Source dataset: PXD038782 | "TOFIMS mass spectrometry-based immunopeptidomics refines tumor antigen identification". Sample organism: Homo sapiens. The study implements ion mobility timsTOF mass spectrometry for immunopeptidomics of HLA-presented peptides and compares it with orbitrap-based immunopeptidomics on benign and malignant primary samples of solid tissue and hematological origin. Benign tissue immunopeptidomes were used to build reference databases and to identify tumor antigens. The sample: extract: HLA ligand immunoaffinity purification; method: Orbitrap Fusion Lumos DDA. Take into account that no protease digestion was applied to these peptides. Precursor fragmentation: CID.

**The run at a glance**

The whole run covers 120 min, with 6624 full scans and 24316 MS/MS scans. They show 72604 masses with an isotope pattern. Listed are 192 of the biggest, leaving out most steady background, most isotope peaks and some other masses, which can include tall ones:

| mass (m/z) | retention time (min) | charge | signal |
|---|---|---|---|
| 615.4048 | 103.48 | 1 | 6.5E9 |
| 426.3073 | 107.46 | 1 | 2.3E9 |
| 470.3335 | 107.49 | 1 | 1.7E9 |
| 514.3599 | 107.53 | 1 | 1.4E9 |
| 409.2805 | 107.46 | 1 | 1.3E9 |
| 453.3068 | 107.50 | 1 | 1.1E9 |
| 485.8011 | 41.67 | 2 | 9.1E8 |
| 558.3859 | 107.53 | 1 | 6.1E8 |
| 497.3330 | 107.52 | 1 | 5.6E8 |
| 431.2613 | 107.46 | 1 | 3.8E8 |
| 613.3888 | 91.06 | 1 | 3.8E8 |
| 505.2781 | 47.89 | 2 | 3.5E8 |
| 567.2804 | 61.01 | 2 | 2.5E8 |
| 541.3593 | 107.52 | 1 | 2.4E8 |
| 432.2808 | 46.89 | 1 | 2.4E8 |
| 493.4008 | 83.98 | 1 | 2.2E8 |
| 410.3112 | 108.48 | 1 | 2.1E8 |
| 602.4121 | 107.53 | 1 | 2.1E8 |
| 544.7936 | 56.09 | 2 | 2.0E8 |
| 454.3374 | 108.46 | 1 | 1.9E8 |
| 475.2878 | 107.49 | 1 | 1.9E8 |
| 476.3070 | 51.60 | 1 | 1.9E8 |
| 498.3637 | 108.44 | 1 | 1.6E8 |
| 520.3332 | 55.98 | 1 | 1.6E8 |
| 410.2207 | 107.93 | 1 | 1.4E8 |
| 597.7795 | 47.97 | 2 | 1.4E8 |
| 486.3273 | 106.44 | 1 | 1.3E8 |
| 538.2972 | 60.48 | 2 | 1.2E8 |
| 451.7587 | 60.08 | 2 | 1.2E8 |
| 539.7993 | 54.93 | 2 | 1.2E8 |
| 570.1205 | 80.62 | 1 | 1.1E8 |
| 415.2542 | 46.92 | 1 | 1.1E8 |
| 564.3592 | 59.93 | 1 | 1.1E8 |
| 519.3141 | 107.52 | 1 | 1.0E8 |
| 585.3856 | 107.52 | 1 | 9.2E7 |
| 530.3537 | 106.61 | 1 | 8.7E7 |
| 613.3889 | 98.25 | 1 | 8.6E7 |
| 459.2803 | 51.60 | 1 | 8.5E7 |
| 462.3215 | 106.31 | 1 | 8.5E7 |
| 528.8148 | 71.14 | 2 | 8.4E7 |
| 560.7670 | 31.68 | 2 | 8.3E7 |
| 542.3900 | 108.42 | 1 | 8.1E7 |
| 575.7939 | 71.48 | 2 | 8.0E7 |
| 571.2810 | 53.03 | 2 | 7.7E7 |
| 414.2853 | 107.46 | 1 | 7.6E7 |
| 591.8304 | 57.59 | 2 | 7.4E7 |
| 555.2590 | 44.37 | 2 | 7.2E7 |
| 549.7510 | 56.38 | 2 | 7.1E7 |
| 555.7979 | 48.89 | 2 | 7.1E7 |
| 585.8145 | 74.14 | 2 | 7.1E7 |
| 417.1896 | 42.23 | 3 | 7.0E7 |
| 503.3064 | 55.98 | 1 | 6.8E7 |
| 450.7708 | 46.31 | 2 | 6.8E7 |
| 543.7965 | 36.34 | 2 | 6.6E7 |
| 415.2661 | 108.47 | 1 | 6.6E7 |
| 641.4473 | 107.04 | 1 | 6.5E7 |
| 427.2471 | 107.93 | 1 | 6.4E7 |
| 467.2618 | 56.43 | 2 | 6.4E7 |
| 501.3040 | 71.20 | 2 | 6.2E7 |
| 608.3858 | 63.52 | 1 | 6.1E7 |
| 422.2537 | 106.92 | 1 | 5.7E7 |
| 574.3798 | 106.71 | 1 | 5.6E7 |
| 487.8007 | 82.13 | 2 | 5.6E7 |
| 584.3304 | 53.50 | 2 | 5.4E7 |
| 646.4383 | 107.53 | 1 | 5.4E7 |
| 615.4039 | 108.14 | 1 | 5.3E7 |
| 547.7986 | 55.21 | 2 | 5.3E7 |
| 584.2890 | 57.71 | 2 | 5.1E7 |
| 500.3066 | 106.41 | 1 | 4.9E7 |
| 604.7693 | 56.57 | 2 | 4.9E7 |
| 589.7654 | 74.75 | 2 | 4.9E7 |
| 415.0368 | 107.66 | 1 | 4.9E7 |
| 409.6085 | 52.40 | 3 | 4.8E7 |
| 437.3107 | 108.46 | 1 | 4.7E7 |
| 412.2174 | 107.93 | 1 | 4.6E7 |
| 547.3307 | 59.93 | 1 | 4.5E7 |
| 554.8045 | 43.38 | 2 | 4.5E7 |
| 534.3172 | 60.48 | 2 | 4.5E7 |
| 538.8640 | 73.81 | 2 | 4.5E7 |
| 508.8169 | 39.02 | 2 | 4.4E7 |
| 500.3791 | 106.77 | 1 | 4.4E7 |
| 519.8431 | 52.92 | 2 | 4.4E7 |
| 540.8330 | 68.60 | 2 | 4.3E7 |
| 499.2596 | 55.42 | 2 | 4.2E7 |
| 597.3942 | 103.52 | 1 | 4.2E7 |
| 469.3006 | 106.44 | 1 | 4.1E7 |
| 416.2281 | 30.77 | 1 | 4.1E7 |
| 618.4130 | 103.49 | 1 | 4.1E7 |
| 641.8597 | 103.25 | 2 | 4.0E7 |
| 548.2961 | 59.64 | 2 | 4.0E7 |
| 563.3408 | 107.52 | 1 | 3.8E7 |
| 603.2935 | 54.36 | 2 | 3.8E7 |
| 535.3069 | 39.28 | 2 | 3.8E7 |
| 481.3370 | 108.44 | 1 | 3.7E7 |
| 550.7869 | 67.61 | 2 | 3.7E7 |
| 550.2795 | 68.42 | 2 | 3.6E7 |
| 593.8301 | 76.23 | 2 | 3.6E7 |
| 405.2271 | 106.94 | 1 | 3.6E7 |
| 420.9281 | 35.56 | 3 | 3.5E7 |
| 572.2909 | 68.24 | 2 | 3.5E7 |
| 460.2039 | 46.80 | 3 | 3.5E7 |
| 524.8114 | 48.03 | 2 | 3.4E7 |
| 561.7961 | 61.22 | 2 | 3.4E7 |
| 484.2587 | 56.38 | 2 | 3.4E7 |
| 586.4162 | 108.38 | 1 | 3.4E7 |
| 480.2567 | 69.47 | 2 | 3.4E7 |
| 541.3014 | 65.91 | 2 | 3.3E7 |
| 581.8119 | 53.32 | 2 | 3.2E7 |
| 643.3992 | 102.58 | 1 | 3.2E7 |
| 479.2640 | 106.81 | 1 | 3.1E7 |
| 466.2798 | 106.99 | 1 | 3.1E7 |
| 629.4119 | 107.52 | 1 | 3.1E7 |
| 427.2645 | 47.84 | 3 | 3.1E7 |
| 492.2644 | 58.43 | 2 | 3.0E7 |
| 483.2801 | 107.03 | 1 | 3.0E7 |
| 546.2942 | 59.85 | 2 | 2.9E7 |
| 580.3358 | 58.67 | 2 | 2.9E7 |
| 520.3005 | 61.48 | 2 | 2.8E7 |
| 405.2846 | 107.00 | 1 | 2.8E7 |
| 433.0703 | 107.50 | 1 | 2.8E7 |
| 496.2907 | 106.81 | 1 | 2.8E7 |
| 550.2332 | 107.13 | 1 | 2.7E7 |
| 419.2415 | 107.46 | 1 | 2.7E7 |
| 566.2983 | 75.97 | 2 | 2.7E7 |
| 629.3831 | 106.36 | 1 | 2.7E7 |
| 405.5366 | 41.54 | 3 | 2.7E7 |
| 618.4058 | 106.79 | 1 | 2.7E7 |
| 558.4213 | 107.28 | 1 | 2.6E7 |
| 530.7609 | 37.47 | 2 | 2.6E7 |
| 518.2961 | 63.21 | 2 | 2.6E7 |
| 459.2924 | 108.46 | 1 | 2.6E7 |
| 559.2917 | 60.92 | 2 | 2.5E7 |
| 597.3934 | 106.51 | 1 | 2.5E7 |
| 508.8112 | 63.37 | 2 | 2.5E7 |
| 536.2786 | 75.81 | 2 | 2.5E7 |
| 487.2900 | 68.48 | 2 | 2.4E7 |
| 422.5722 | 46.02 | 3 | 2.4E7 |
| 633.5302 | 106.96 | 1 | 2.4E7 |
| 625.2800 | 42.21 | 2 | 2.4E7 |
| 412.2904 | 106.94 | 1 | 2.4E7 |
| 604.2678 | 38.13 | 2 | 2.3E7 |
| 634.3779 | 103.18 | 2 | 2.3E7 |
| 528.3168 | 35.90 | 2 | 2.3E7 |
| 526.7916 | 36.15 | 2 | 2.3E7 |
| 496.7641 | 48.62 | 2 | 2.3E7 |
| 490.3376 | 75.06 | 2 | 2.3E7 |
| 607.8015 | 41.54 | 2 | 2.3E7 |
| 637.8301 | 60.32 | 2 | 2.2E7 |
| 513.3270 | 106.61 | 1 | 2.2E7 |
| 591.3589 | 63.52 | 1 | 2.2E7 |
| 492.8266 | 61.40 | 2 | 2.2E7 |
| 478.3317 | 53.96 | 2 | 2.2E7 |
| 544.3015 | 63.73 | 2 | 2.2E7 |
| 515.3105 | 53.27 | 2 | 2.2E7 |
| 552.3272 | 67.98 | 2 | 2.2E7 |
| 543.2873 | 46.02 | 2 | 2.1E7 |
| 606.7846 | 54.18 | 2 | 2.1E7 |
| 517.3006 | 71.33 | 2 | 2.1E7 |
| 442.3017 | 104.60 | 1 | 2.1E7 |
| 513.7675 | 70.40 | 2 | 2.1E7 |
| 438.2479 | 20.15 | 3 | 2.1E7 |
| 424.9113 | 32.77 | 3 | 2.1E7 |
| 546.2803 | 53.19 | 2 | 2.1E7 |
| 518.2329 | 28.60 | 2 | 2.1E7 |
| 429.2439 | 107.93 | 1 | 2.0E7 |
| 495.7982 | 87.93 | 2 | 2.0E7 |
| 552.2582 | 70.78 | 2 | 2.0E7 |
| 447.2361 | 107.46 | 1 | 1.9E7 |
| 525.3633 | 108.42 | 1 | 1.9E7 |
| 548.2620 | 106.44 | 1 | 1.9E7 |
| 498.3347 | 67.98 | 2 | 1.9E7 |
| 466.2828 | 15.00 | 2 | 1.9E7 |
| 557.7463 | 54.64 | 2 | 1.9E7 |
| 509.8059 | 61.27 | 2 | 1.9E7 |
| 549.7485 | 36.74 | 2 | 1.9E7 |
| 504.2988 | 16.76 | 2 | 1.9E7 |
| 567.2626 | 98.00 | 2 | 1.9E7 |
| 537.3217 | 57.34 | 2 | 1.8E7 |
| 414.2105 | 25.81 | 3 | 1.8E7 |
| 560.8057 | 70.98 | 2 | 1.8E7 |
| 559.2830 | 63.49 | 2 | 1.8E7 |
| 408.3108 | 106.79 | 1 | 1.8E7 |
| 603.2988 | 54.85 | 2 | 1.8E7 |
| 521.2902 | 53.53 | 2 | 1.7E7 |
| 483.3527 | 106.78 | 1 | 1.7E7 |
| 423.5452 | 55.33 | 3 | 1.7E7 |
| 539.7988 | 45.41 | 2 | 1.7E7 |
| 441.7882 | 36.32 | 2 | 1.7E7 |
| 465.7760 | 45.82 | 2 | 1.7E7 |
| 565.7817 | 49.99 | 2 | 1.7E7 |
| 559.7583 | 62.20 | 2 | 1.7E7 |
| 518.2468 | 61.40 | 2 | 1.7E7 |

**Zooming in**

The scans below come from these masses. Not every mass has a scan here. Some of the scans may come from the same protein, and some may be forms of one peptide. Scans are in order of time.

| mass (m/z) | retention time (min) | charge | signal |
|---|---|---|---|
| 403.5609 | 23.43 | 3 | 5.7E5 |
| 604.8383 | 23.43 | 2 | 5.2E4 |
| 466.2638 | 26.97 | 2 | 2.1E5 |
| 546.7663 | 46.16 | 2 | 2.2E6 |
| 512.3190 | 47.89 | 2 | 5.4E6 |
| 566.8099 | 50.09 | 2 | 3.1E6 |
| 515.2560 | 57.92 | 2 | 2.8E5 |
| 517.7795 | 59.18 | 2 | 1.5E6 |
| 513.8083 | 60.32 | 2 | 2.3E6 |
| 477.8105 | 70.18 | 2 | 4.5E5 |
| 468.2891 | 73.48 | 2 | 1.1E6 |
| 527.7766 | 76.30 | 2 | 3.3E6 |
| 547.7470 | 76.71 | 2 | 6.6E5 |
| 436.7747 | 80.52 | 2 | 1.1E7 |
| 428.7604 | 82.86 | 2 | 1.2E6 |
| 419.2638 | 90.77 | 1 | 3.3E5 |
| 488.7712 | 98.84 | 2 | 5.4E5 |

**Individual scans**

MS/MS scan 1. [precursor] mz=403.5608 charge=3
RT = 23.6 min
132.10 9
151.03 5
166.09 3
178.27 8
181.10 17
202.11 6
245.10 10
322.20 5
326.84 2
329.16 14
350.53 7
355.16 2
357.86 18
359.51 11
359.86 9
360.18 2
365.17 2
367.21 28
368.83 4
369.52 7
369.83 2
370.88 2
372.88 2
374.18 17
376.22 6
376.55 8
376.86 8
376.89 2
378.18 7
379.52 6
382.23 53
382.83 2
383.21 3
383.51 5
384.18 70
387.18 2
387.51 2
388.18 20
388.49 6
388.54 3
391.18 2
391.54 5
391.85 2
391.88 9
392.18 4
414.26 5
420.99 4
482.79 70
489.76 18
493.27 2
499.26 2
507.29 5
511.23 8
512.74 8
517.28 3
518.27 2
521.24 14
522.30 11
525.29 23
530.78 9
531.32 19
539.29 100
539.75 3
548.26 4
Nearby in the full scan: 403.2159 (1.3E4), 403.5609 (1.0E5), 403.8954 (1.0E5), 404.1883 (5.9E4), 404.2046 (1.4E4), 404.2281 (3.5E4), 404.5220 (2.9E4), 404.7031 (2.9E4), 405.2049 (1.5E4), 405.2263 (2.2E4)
Interpretation: M(+15.99)PHRGRLNVL
How sure: 99%
Next best: none close
Protein: 2-oxoglutarate dehydrogenase-like, mitochondrial (OGDHL, Q9ULD0) (or a close relative)
Fragment ions: y1 = 132.10; b2-CH4SO = 181.10; b2 = 245.10; y8^3 = 322.20; prec-CH4SO^3 = 382.23; y7^2 = 414.26; y8^2 = 482.79; b8^2 = 489.76; internal HRGR = 507.29; b9-NH3^2 = 530.78; y9^2 = 531.32; b9^2 = 539.29

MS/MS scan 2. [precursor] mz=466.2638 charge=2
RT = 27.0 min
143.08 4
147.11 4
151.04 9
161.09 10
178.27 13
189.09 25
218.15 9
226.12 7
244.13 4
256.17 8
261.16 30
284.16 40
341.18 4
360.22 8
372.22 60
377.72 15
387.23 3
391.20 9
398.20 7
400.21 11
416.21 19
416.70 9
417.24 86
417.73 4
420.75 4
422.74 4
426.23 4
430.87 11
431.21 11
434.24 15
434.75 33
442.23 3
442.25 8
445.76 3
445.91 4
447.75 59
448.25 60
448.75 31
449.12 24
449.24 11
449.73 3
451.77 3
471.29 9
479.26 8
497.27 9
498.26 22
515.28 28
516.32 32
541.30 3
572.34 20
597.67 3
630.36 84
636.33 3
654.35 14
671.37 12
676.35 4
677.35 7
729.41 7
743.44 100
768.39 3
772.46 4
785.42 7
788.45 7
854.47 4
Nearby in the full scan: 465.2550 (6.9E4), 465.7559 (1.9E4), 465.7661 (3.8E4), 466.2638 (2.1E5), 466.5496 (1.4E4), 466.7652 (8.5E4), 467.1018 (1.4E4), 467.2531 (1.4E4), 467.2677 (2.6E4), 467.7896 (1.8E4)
Interpretation: STLNVGVNK
How sure: 99%
Next best: none close
Protein: Cytosolic carboxypeptidase-like protein 5 (AGBL5, Q8NDL9)
Fragment ions: y1 = 147.11; a2 = 161.09; b2 = 189.09; y2-NH3 = 244.13; internal VGV = 256.17; y2 = 261.16; b3-H2O = 284.16; y3 = 360.22; y7^2 = 372.22; b4-H2O = 398.20; b4 = 416.21; y4 = 417.24; y8^2 = 422.74; b5-H2O = 497.27; b5-NH3 = 498.26; b5 = 515.28; y5 = 516.32; y6 = 630.36; b7-NH3 = 654.35; b7 = 671.37; y7 = 743.44; b8-NH3 = 768.39; b8 = 785.42

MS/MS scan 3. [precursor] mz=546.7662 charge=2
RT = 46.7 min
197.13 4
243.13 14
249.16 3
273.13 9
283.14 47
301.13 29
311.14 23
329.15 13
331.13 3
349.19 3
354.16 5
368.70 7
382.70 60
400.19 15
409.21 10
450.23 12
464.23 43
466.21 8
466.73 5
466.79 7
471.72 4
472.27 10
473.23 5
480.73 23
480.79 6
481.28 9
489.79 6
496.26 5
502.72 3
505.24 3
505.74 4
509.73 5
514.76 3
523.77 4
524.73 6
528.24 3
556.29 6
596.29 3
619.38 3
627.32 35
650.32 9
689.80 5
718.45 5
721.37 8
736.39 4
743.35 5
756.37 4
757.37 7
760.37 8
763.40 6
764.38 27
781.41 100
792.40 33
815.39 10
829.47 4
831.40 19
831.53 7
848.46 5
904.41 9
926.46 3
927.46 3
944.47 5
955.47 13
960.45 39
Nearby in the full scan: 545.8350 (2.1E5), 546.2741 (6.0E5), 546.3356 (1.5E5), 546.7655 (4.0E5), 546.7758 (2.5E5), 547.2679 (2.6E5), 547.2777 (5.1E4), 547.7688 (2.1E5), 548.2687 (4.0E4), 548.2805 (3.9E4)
Interpretation: HYAALAHYF
How sure: 99%
Next best: none close
Protein: Rhophilin-2 (RHPN2, Q8IUC4)
Fragment ions: a2 = 273.13; b2 = 301.13; y2 = 329.15; b3-H2O = 354.16; b7^2 = 382.70; b8^2 = 464.23; y3 = 466.21; b5 = 556.29; b6 = 627.32; y6 = 721.37; a7 = 736.39; b7 = 764.38; y7 = 792.40; y8 = 955.47
Looks chimeric with: FYGKYTAEI [z=2] - b2 = 311.14; b4 = 496.26; y5 = 596.29; b6 = 760.37; y7 = 781.41; b7 = 831.40; y8 = 944.47; b8 = 960.45

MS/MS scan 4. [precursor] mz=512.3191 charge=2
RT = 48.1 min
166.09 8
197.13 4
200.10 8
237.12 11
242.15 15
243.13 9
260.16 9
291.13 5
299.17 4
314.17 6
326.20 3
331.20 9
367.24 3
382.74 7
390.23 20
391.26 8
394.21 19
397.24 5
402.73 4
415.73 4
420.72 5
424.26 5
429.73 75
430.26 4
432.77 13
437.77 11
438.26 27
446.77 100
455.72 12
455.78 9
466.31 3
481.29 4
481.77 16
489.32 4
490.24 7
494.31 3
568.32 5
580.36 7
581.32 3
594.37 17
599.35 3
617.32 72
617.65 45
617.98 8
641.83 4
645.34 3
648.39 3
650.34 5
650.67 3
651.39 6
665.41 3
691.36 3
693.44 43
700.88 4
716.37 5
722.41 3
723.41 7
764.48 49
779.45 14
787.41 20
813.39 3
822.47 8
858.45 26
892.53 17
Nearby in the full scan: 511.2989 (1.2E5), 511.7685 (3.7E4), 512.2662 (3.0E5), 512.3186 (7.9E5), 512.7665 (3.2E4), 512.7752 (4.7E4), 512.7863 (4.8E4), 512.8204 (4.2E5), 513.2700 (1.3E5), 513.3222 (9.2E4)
Interpretation: IPRVQVAQI
How sure: 99%
Next best: none close
Protein: Ubiquitin-associated domain-containing protein 2 (UBAC2, Q8NBM4)
Fragment ions: y2-H2O = 242.15; y2-NH3 = 243.13; y2 = 260.16; internal QVA = 299.17; y3-NH3 = 314.17; y3 = 331.20; b3 = 367.24; b7^2 = 382.74; y4 = 430.26; b8-H2O^2 = 437.77; b8-NH3^2 = 438.26; b8^2 = 446.77; y8^2 = 455.78; b4 = 466.31; internal PRVQ = 481.29; internal PRVQV = 580.36; b5 = 594.37; internal PRVQVA = 651.39; b6 = 693.44; b7 = 764.48; b8 = 892.53

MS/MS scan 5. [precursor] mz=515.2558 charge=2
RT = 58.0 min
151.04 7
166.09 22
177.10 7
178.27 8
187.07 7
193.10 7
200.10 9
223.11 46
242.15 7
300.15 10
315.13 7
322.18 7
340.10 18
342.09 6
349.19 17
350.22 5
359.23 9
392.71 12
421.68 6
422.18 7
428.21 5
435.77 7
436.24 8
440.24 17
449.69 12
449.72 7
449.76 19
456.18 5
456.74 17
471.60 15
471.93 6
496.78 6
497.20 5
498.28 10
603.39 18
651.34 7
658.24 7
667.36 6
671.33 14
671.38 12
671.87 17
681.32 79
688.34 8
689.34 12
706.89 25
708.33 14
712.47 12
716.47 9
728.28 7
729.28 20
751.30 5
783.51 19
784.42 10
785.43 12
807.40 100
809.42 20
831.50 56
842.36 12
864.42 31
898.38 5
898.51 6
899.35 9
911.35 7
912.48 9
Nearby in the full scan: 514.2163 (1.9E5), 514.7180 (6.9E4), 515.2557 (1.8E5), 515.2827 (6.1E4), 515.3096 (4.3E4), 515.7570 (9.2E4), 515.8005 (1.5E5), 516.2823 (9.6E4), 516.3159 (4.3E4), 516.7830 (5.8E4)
Interpretation: GYKPDFVGF
How sure: 99%
Next best: none close
Protein: Hypoxanthine-guanine phosphoribosyltransferase (HPRT1, P00492)
Fragment ions: y1 = 166.09; a2 = 193.10; y2 = 223.11; y3 = 322.18; b3 = 349.19; y6 = 681.32; b6 = 708.33; b7 = 807.40; y7 = 809.42; b8 = 864.42

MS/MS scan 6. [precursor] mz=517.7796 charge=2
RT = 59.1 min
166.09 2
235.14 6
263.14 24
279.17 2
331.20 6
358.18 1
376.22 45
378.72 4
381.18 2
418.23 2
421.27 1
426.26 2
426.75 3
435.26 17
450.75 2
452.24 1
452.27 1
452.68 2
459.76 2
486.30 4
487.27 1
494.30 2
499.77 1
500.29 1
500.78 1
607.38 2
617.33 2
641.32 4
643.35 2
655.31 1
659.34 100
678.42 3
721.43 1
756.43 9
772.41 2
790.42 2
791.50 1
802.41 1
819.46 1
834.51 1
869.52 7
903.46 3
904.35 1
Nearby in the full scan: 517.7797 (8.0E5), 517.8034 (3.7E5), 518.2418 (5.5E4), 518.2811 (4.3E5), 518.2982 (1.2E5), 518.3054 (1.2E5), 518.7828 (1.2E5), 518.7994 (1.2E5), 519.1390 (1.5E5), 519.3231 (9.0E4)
Interpretation: VYIPGSNATL
How sure: 99%
Next best: none close
Protein: Protocadherin gamma-B6 (PCDHGB6, Q9Y5F9) (or a close relative)
Fragment ions: a2 = 235.14; b2 = 263.14; b3 = 376.22; y4 = 418.23; b6 = 617.33; y7-H2O = 641.32; y7 = 659.34; b8 = 802.41; b9 = 903.46

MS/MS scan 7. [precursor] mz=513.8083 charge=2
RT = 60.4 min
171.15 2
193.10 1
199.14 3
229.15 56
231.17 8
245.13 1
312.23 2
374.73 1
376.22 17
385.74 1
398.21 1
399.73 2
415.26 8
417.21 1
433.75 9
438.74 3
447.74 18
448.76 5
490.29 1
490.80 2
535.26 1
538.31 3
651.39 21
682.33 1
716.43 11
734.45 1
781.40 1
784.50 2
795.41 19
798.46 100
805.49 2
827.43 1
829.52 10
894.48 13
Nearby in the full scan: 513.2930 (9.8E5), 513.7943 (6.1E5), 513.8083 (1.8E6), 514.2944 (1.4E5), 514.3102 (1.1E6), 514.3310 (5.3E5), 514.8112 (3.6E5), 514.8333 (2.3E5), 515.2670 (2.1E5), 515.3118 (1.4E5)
Interpretation: GPRQVLFPL
How sure: 98%
Next best: none close
Protein: Protocadherin gamma-B6 (PCDHGB6, Q9Y5F9) (or a close relative)
Fragment ions: y2 = 229.15; internal FP = 245.13; y3 = 376.22; b7^2 = 399.73; b5 = 538.31; b6 = 651.39; y6 = 716.43; b7 = 798.46

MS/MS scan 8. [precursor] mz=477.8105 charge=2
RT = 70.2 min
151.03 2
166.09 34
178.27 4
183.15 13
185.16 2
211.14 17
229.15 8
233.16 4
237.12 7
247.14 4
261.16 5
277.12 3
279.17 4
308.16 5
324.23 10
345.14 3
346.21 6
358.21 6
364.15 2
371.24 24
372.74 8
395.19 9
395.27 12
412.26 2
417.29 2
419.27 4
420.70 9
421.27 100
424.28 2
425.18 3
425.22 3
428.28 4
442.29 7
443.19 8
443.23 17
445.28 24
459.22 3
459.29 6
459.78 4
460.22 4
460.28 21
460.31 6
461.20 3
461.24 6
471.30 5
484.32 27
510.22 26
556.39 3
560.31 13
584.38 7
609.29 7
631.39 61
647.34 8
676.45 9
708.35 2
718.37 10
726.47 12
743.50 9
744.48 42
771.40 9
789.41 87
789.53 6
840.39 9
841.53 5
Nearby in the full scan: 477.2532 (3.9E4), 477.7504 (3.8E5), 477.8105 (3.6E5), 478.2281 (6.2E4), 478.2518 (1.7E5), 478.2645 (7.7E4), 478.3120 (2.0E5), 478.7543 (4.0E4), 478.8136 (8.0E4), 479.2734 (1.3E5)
Interpretation: LPIFLPRV
How sure: 99%
Next best: none close
Protein: Melanophilin (MLPH, Q9BV36)
Fragment ions: a2 = 183.15; b2 = 211.14; internal IF-CO = 233.16; internal IF = 261.16; b3 = 324.23; internal PIF = 358.21; y3 = 371.24; y6^2 = 372.74; b7^2 = 419.27; y7^2 = 421.27; b4 = 471.30; y4 = 484.32; a5 = 556.39; b5 = 584.38; y5 = 631.39; y6 = 744.48; y7 = 841.53
Looks chimeric with: VFVVDSAAF [z=2] - y1 = 166.09; y2 = 237.12; b2 = 247.14; y3 = 308.16; b3 = 346.21; b4 = 445.28; y5 = 510.22; b5 = 560.31; y6 = 609.29; b6 = 647.34; y7 = 708.35; b7 = 718.37; b8 = 789.41

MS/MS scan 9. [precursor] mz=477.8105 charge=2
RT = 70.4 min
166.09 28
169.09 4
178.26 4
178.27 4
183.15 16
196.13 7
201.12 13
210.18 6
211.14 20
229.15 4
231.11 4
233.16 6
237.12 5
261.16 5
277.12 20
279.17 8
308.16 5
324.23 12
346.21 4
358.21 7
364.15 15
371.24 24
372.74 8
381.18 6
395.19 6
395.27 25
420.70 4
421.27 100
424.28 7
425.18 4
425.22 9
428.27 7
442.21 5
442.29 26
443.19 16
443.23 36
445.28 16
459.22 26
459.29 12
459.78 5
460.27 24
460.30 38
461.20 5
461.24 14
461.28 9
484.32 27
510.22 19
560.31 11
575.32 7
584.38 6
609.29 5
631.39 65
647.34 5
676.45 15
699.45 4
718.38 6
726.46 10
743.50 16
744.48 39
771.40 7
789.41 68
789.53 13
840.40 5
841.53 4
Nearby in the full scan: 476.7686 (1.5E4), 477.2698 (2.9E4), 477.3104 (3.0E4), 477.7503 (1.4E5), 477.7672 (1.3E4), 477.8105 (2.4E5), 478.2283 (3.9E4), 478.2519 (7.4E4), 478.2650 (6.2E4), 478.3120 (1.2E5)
The same precursor as scan 8 and at about the same time. The peaks in common include scan 8's b5, y3, y4, y5, y6, y6^2, y7 and y7^2.
Interpretation: LPIFLPRV
How sure: 99%
Next best: none close
Protein: Melanophilin (MLPH, Q9BV36)
Fragment ions: a2 = 183.15; b2 = 211.14; b3 = 324.23; internal PIF = 358.21; y3 = 371.24; y6^2 = 372.74; y7^2 = 421.27; y4 = 484.32; b5 = 584.38; y5 = 631.39; y6 = 744.48; y7 = 841.53
Looks chimeric with: VFVVDSAAF [z=2] - y1 = 166.09; y2 = 237.12; y3 = 308.16; b3 = 346.21; y4 = 395.19; b4 = 445.28; y5 = 510.22; b5 = 560.31; y6 = 609.29; b6 = 647.34; b7 = 718.38; b8 = 789.41

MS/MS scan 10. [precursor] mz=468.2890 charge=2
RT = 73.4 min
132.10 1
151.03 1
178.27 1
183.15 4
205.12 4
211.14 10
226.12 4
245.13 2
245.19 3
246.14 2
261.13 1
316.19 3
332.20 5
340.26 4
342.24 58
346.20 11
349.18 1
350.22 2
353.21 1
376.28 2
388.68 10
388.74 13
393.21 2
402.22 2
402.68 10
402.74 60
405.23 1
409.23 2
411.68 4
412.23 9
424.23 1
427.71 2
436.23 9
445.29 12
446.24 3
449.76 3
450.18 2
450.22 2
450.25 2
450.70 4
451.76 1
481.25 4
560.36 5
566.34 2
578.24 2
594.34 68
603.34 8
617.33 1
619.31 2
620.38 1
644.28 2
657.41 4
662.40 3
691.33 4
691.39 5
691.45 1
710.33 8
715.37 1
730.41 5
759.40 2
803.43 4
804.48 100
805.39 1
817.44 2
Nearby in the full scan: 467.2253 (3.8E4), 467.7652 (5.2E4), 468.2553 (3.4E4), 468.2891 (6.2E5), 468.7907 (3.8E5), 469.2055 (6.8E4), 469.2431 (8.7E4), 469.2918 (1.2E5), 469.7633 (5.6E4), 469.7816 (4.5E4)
Interpretation: FPHVLPLI
How sure: 98%
Next best: none close
Protein: SH2 domain-containing protein 3C (SH2D3C, Q8N5H7)
Fragment ions: y1 = 132.10; internal LP-CO = 183.15; internal LP = 211.14; b2 = 245.13; y2 = 245.19; y3 = 342.24; b6^2 = 346.20; internal HVL = 350.22; b7^2 = 402.74; b4 = 481.25; a5 = 566.34; b5 = 594.34; internal PHVLPL = 657.41; b6 = 691.39; y6 = 691.45; b7 = 804.48
Looks chimeric with: IAFPTSISV [z=2] - y2 = 205.12; b3 = 332.20; y4 = 405.23; y6 = 603.34; b6 = 617.33; b7 = 730.41; b8 = 817.44

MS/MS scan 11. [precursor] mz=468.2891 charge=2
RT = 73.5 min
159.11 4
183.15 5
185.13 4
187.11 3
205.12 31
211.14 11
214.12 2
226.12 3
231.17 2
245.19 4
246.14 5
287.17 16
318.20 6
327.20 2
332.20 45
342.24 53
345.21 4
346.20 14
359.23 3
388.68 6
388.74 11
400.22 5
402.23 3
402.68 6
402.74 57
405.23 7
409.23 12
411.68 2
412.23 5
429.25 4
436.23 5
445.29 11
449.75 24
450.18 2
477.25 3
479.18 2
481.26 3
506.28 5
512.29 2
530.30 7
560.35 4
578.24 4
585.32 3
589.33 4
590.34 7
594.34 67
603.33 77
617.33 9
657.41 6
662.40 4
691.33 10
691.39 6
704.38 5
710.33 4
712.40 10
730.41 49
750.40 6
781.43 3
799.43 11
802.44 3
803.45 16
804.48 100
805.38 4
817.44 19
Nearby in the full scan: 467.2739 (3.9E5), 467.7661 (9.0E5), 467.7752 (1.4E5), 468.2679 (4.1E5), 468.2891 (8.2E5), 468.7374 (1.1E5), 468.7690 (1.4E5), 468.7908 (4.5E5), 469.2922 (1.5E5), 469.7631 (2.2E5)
The same precursor as scan 10 and at about the same time. Shared peaks include that scan's b4, b5, b6, b6^2, b7, b7^2, y2 and y3.
Interpretation: FPHVLPLI
How sure: 65%
Next best: VFPHLPLI, 25%
Protein: SH2 domain-containing protein 3C (SH2D3C, Q8N5H7), if the peptide is right
Fragment ions for the first candidate: y2 = 245.19; y3 = 342.24; b6^2 = 346.20; b7^2 = 402.74; b4 = 481.26; b5 = 594.34; internal PHVLPL = 657.41; b6 = 691.39; b7 = 804.48
Looks chimeric with: IAFPTSISV [z=2] - b2 = 185.13; y2 = 205.12; y3 = 318.20; b3 = 332.20; y4 = 405.23; b4 = 429.25; y5 = 506.28; b5 = 530.30; y6 = 603.33; b6 = 617.33; b7 = 730.41; y7 = 750.40; b8 = 817.44

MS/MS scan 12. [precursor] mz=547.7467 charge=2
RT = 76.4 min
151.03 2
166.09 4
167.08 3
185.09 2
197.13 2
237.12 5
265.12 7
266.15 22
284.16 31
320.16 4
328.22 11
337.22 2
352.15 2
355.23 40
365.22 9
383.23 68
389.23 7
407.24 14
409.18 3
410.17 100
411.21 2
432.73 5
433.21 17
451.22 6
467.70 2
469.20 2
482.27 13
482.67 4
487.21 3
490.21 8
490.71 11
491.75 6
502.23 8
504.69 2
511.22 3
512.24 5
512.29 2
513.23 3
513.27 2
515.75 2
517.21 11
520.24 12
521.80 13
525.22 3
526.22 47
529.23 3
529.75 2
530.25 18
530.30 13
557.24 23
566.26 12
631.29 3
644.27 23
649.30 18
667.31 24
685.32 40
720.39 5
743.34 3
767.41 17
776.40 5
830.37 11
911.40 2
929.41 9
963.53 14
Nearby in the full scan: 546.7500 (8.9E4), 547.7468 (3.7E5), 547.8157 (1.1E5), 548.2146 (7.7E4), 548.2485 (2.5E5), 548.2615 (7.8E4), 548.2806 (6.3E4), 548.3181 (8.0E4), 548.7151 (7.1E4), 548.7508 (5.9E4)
Interpretation: TYSVSFPM(+15.99)F
How sure: 99%
Next best: none close
Protein: Glutathione peroxidase 7 (GPX7, Q96SL4)
Fragment ions: y1 = 166.09; a2 = 237.12; b2 = 265.12; b3 = 352.15; y3 = 410.17; b4-H2O = 433.21; b4 = 451.22; prec-CH4SO^2 = 515.75; b5-H2O = 520.24; y4 = 557.24; y5 = 644.27; b6-H2O = 667.31; b6 = 685.32; y6 = 743.34; y7 = 830.37; b8-H2O = 911.40; b8 = 929.41

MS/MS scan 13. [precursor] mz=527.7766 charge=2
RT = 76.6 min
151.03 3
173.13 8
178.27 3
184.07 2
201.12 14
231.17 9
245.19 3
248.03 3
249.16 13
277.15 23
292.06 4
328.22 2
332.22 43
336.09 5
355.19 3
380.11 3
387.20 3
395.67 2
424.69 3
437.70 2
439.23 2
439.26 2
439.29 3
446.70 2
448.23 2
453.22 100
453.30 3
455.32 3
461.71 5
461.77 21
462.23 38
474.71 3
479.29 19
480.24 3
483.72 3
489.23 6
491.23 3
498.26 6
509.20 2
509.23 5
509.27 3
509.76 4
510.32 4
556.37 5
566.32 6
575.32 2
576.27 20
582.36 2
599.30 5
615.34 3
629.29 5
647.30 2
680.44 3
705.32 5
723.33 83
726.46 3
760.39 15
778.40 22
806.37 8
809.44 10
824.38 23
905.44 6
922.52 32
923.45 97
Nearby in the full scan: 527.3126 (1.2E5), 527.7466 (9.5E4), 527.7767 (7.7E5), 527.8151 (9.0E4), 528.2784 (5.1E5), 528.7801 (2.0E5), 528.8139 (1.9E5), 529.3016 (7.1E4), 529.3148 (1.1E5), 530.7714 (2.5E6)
Interpretation: IYPDSFTVL
How sure: 99%
Next best: none close
Protein: RWD domain-containing protein 1 (RWDD1, Q9H446)
Fragment ions: internal TV-CO = 173.13; internal TV = 201.12; y2 = 231.17; a2 = 249.16; b2 = 277.15; y3 = 332.22; y4 = 479.29; b4 = 489.23; y5 = 566.32; b5 = 576.27; internal PDSFTV = 647.30; b6-H2O = 705.32; b6 = 723.33; y7-H2O = 760.39; y7 = 778.40; b7-H2O = 806.37; b7 = 824.38; b8-H2O = 905.44; b8 = 923.45

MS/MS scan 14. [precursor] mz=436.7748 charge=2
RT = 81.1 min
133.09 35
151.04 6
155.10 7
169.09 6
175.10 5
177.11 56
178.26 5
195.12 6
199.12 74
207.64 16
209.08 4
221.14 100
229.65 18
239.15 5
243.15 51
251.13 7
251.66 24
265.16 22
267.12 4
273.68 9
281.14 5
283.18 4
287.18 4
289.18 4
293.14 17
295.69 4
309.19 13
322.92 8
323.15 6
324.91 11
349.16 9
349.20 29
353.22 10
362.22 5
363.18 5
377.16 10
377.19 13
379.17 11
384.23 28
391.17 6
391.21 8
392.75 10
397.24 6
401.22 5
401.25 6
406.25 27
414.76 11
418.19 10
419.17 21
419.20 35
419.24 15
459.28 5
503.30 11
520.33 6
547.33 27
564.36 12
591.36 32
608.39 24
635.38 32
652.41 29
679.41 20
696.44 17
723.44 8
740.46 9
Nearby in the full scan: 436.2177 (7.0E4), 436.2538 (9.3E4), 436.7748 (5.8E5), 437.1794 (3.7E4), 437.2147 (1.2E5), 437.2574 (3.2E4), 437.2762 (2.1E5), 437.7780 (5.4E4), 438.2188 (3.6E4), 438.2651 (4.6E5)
Interpretation: unknown

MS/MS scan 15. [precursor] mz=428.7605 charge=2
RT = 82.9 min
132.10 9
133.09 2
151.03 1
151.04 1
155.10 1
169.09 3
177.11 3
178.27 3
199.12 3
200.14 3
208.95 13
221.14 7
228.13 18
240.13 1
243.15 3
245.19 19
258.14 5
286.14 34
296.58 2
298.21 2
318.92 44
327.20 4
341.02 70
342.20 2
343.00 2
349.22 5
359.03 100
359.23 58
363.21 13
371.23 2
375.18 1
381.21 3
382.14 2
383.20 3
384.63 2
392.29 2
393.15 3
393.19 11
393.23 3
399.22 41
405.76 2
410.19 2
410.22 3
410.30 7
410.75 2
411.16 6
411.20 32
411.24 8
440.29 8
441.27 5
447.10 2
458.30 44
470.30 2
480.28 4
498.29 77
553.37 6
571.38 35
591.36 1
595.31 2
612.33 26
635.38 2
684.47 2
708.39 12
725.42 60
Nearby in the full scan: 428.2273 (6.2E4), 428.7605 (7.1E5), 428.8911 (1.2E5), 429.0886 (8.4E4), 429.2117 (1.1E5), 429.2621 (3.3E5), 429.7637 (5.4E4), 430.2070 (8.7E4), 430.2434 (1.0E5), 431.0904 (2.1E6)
Interpretation: DGIIVNII
How sure: 95%
Next best: none close
Protein: TBC1 domain family member 31 (TBC1D31, Q96DN5)
Fragment ions: y1 = 132.10; internal NI-CO = 200.14; internal NI = 228.13; y2 = 245.19; a3 = 258.14; b3 = 286.14; internal IVN = 327.20; y3-NH3 = 342.20; y3 = 359.23; a4 = 371.23; b4-H2O = 381.21; b4 = 399.22; y4-H2O = 440.29; y4-NH3 = 441.27; y4 = 458.30; a5 = 470.30; b5-H2O = 480.28; b5 = 498.29; y5 = 571.38; b6-NH3 = 595.31; b6 = 612.33; y6 = 684.47; b7-NH3 = 708.39; b7 = 725.42

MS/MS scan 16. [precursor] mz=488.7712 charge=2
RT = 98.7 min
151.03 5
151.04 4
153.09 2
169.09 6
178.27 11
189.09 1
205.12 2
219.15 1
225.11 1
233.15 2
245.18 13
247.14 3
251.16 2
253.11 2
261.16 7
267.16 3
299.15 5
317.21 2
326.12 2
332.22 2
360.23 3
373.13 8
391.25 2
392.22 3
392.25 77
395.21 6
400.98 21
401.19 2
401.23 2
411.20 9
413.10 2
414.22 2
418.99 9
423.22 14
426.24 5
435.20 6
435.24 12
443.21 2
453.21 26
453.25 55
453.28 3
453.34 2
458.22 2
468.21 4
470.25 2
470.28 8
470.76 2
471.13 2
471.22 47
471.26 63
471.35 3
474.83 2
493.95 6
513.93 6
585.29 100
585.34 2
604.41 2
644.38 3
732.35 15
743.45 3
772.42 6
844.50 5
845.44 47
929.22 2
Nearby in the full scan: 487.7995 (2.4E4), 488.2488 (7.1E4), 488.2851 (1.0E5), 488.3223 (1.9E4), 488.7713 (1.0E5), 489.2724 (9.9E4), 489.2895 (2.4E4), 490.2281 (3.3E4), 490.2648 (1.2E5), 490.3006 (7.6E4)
Interpretation: no reliable match

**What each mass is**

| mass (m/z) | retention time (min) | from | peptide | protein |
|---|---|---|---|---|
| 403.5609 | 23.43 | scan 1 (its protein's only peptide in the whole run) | M(+15.99)PHRGRLNVL | OGDHL (or a close relative) (rests on one peptide) |
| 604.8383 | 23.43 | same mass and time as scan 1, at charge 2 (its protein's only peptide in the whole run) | M(+15.99)PHRGRLNVL | OGDHL (or a close relative) (rests on one peptide) |
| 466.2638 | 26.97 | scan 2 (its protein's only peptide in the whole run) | STLNVGVNK | AGBL5 (rests on one peptide) |
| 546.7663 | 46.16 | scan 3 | HYAALAHYF | RHPN2 |
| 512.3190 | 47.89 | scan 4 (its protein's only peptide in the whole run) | IPRVQVAQI | UBAC2 (rests on one peptide) |
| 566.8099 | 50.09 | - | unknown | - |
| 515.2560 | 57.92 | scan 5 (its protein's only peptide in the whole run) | GYKPDFVGF | HPRT1 (rests on one peptide) |
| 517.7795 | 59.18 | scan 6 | VYIPGSNATL | PCDHGB6 (or a close relative) |
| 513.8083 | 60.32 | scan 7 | GPRQVLFPL | PCDHGB6 (or a close relative) |
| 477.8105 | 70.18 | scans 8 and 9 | LPIFLPRV | MLPH |
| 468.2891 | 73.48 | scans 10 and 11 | FPHVLPLI | SH2D3C |
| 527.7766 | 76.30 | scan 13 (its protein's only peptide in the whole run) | IYPDSFTVL | RWDD1 (rests on one peptide) |
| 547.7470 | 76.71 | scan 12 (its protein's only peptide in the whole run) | TYSVSFPM(+15.99)F | GPX7 (rests on one peptide) |
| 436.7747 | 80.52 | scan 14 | probably a PEG-type polymer or detergent, in a series with steps of C2H4O | - |
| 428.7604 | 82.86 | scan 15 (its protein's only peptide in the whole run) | DGIIVNII | TBC1D31 (rests on one peptide) |
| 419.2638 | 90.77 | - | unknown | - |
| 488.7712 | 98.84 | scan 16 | unknown | - |

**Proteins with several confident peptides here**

- Scans 6 and 7: 2 peptides of Protocadherin gamma-B6 (PCDHGB6, Q9Y5F9). These scans cover residues 12-20 and 893-902 of its 930 residues. Each could also come from a close relative.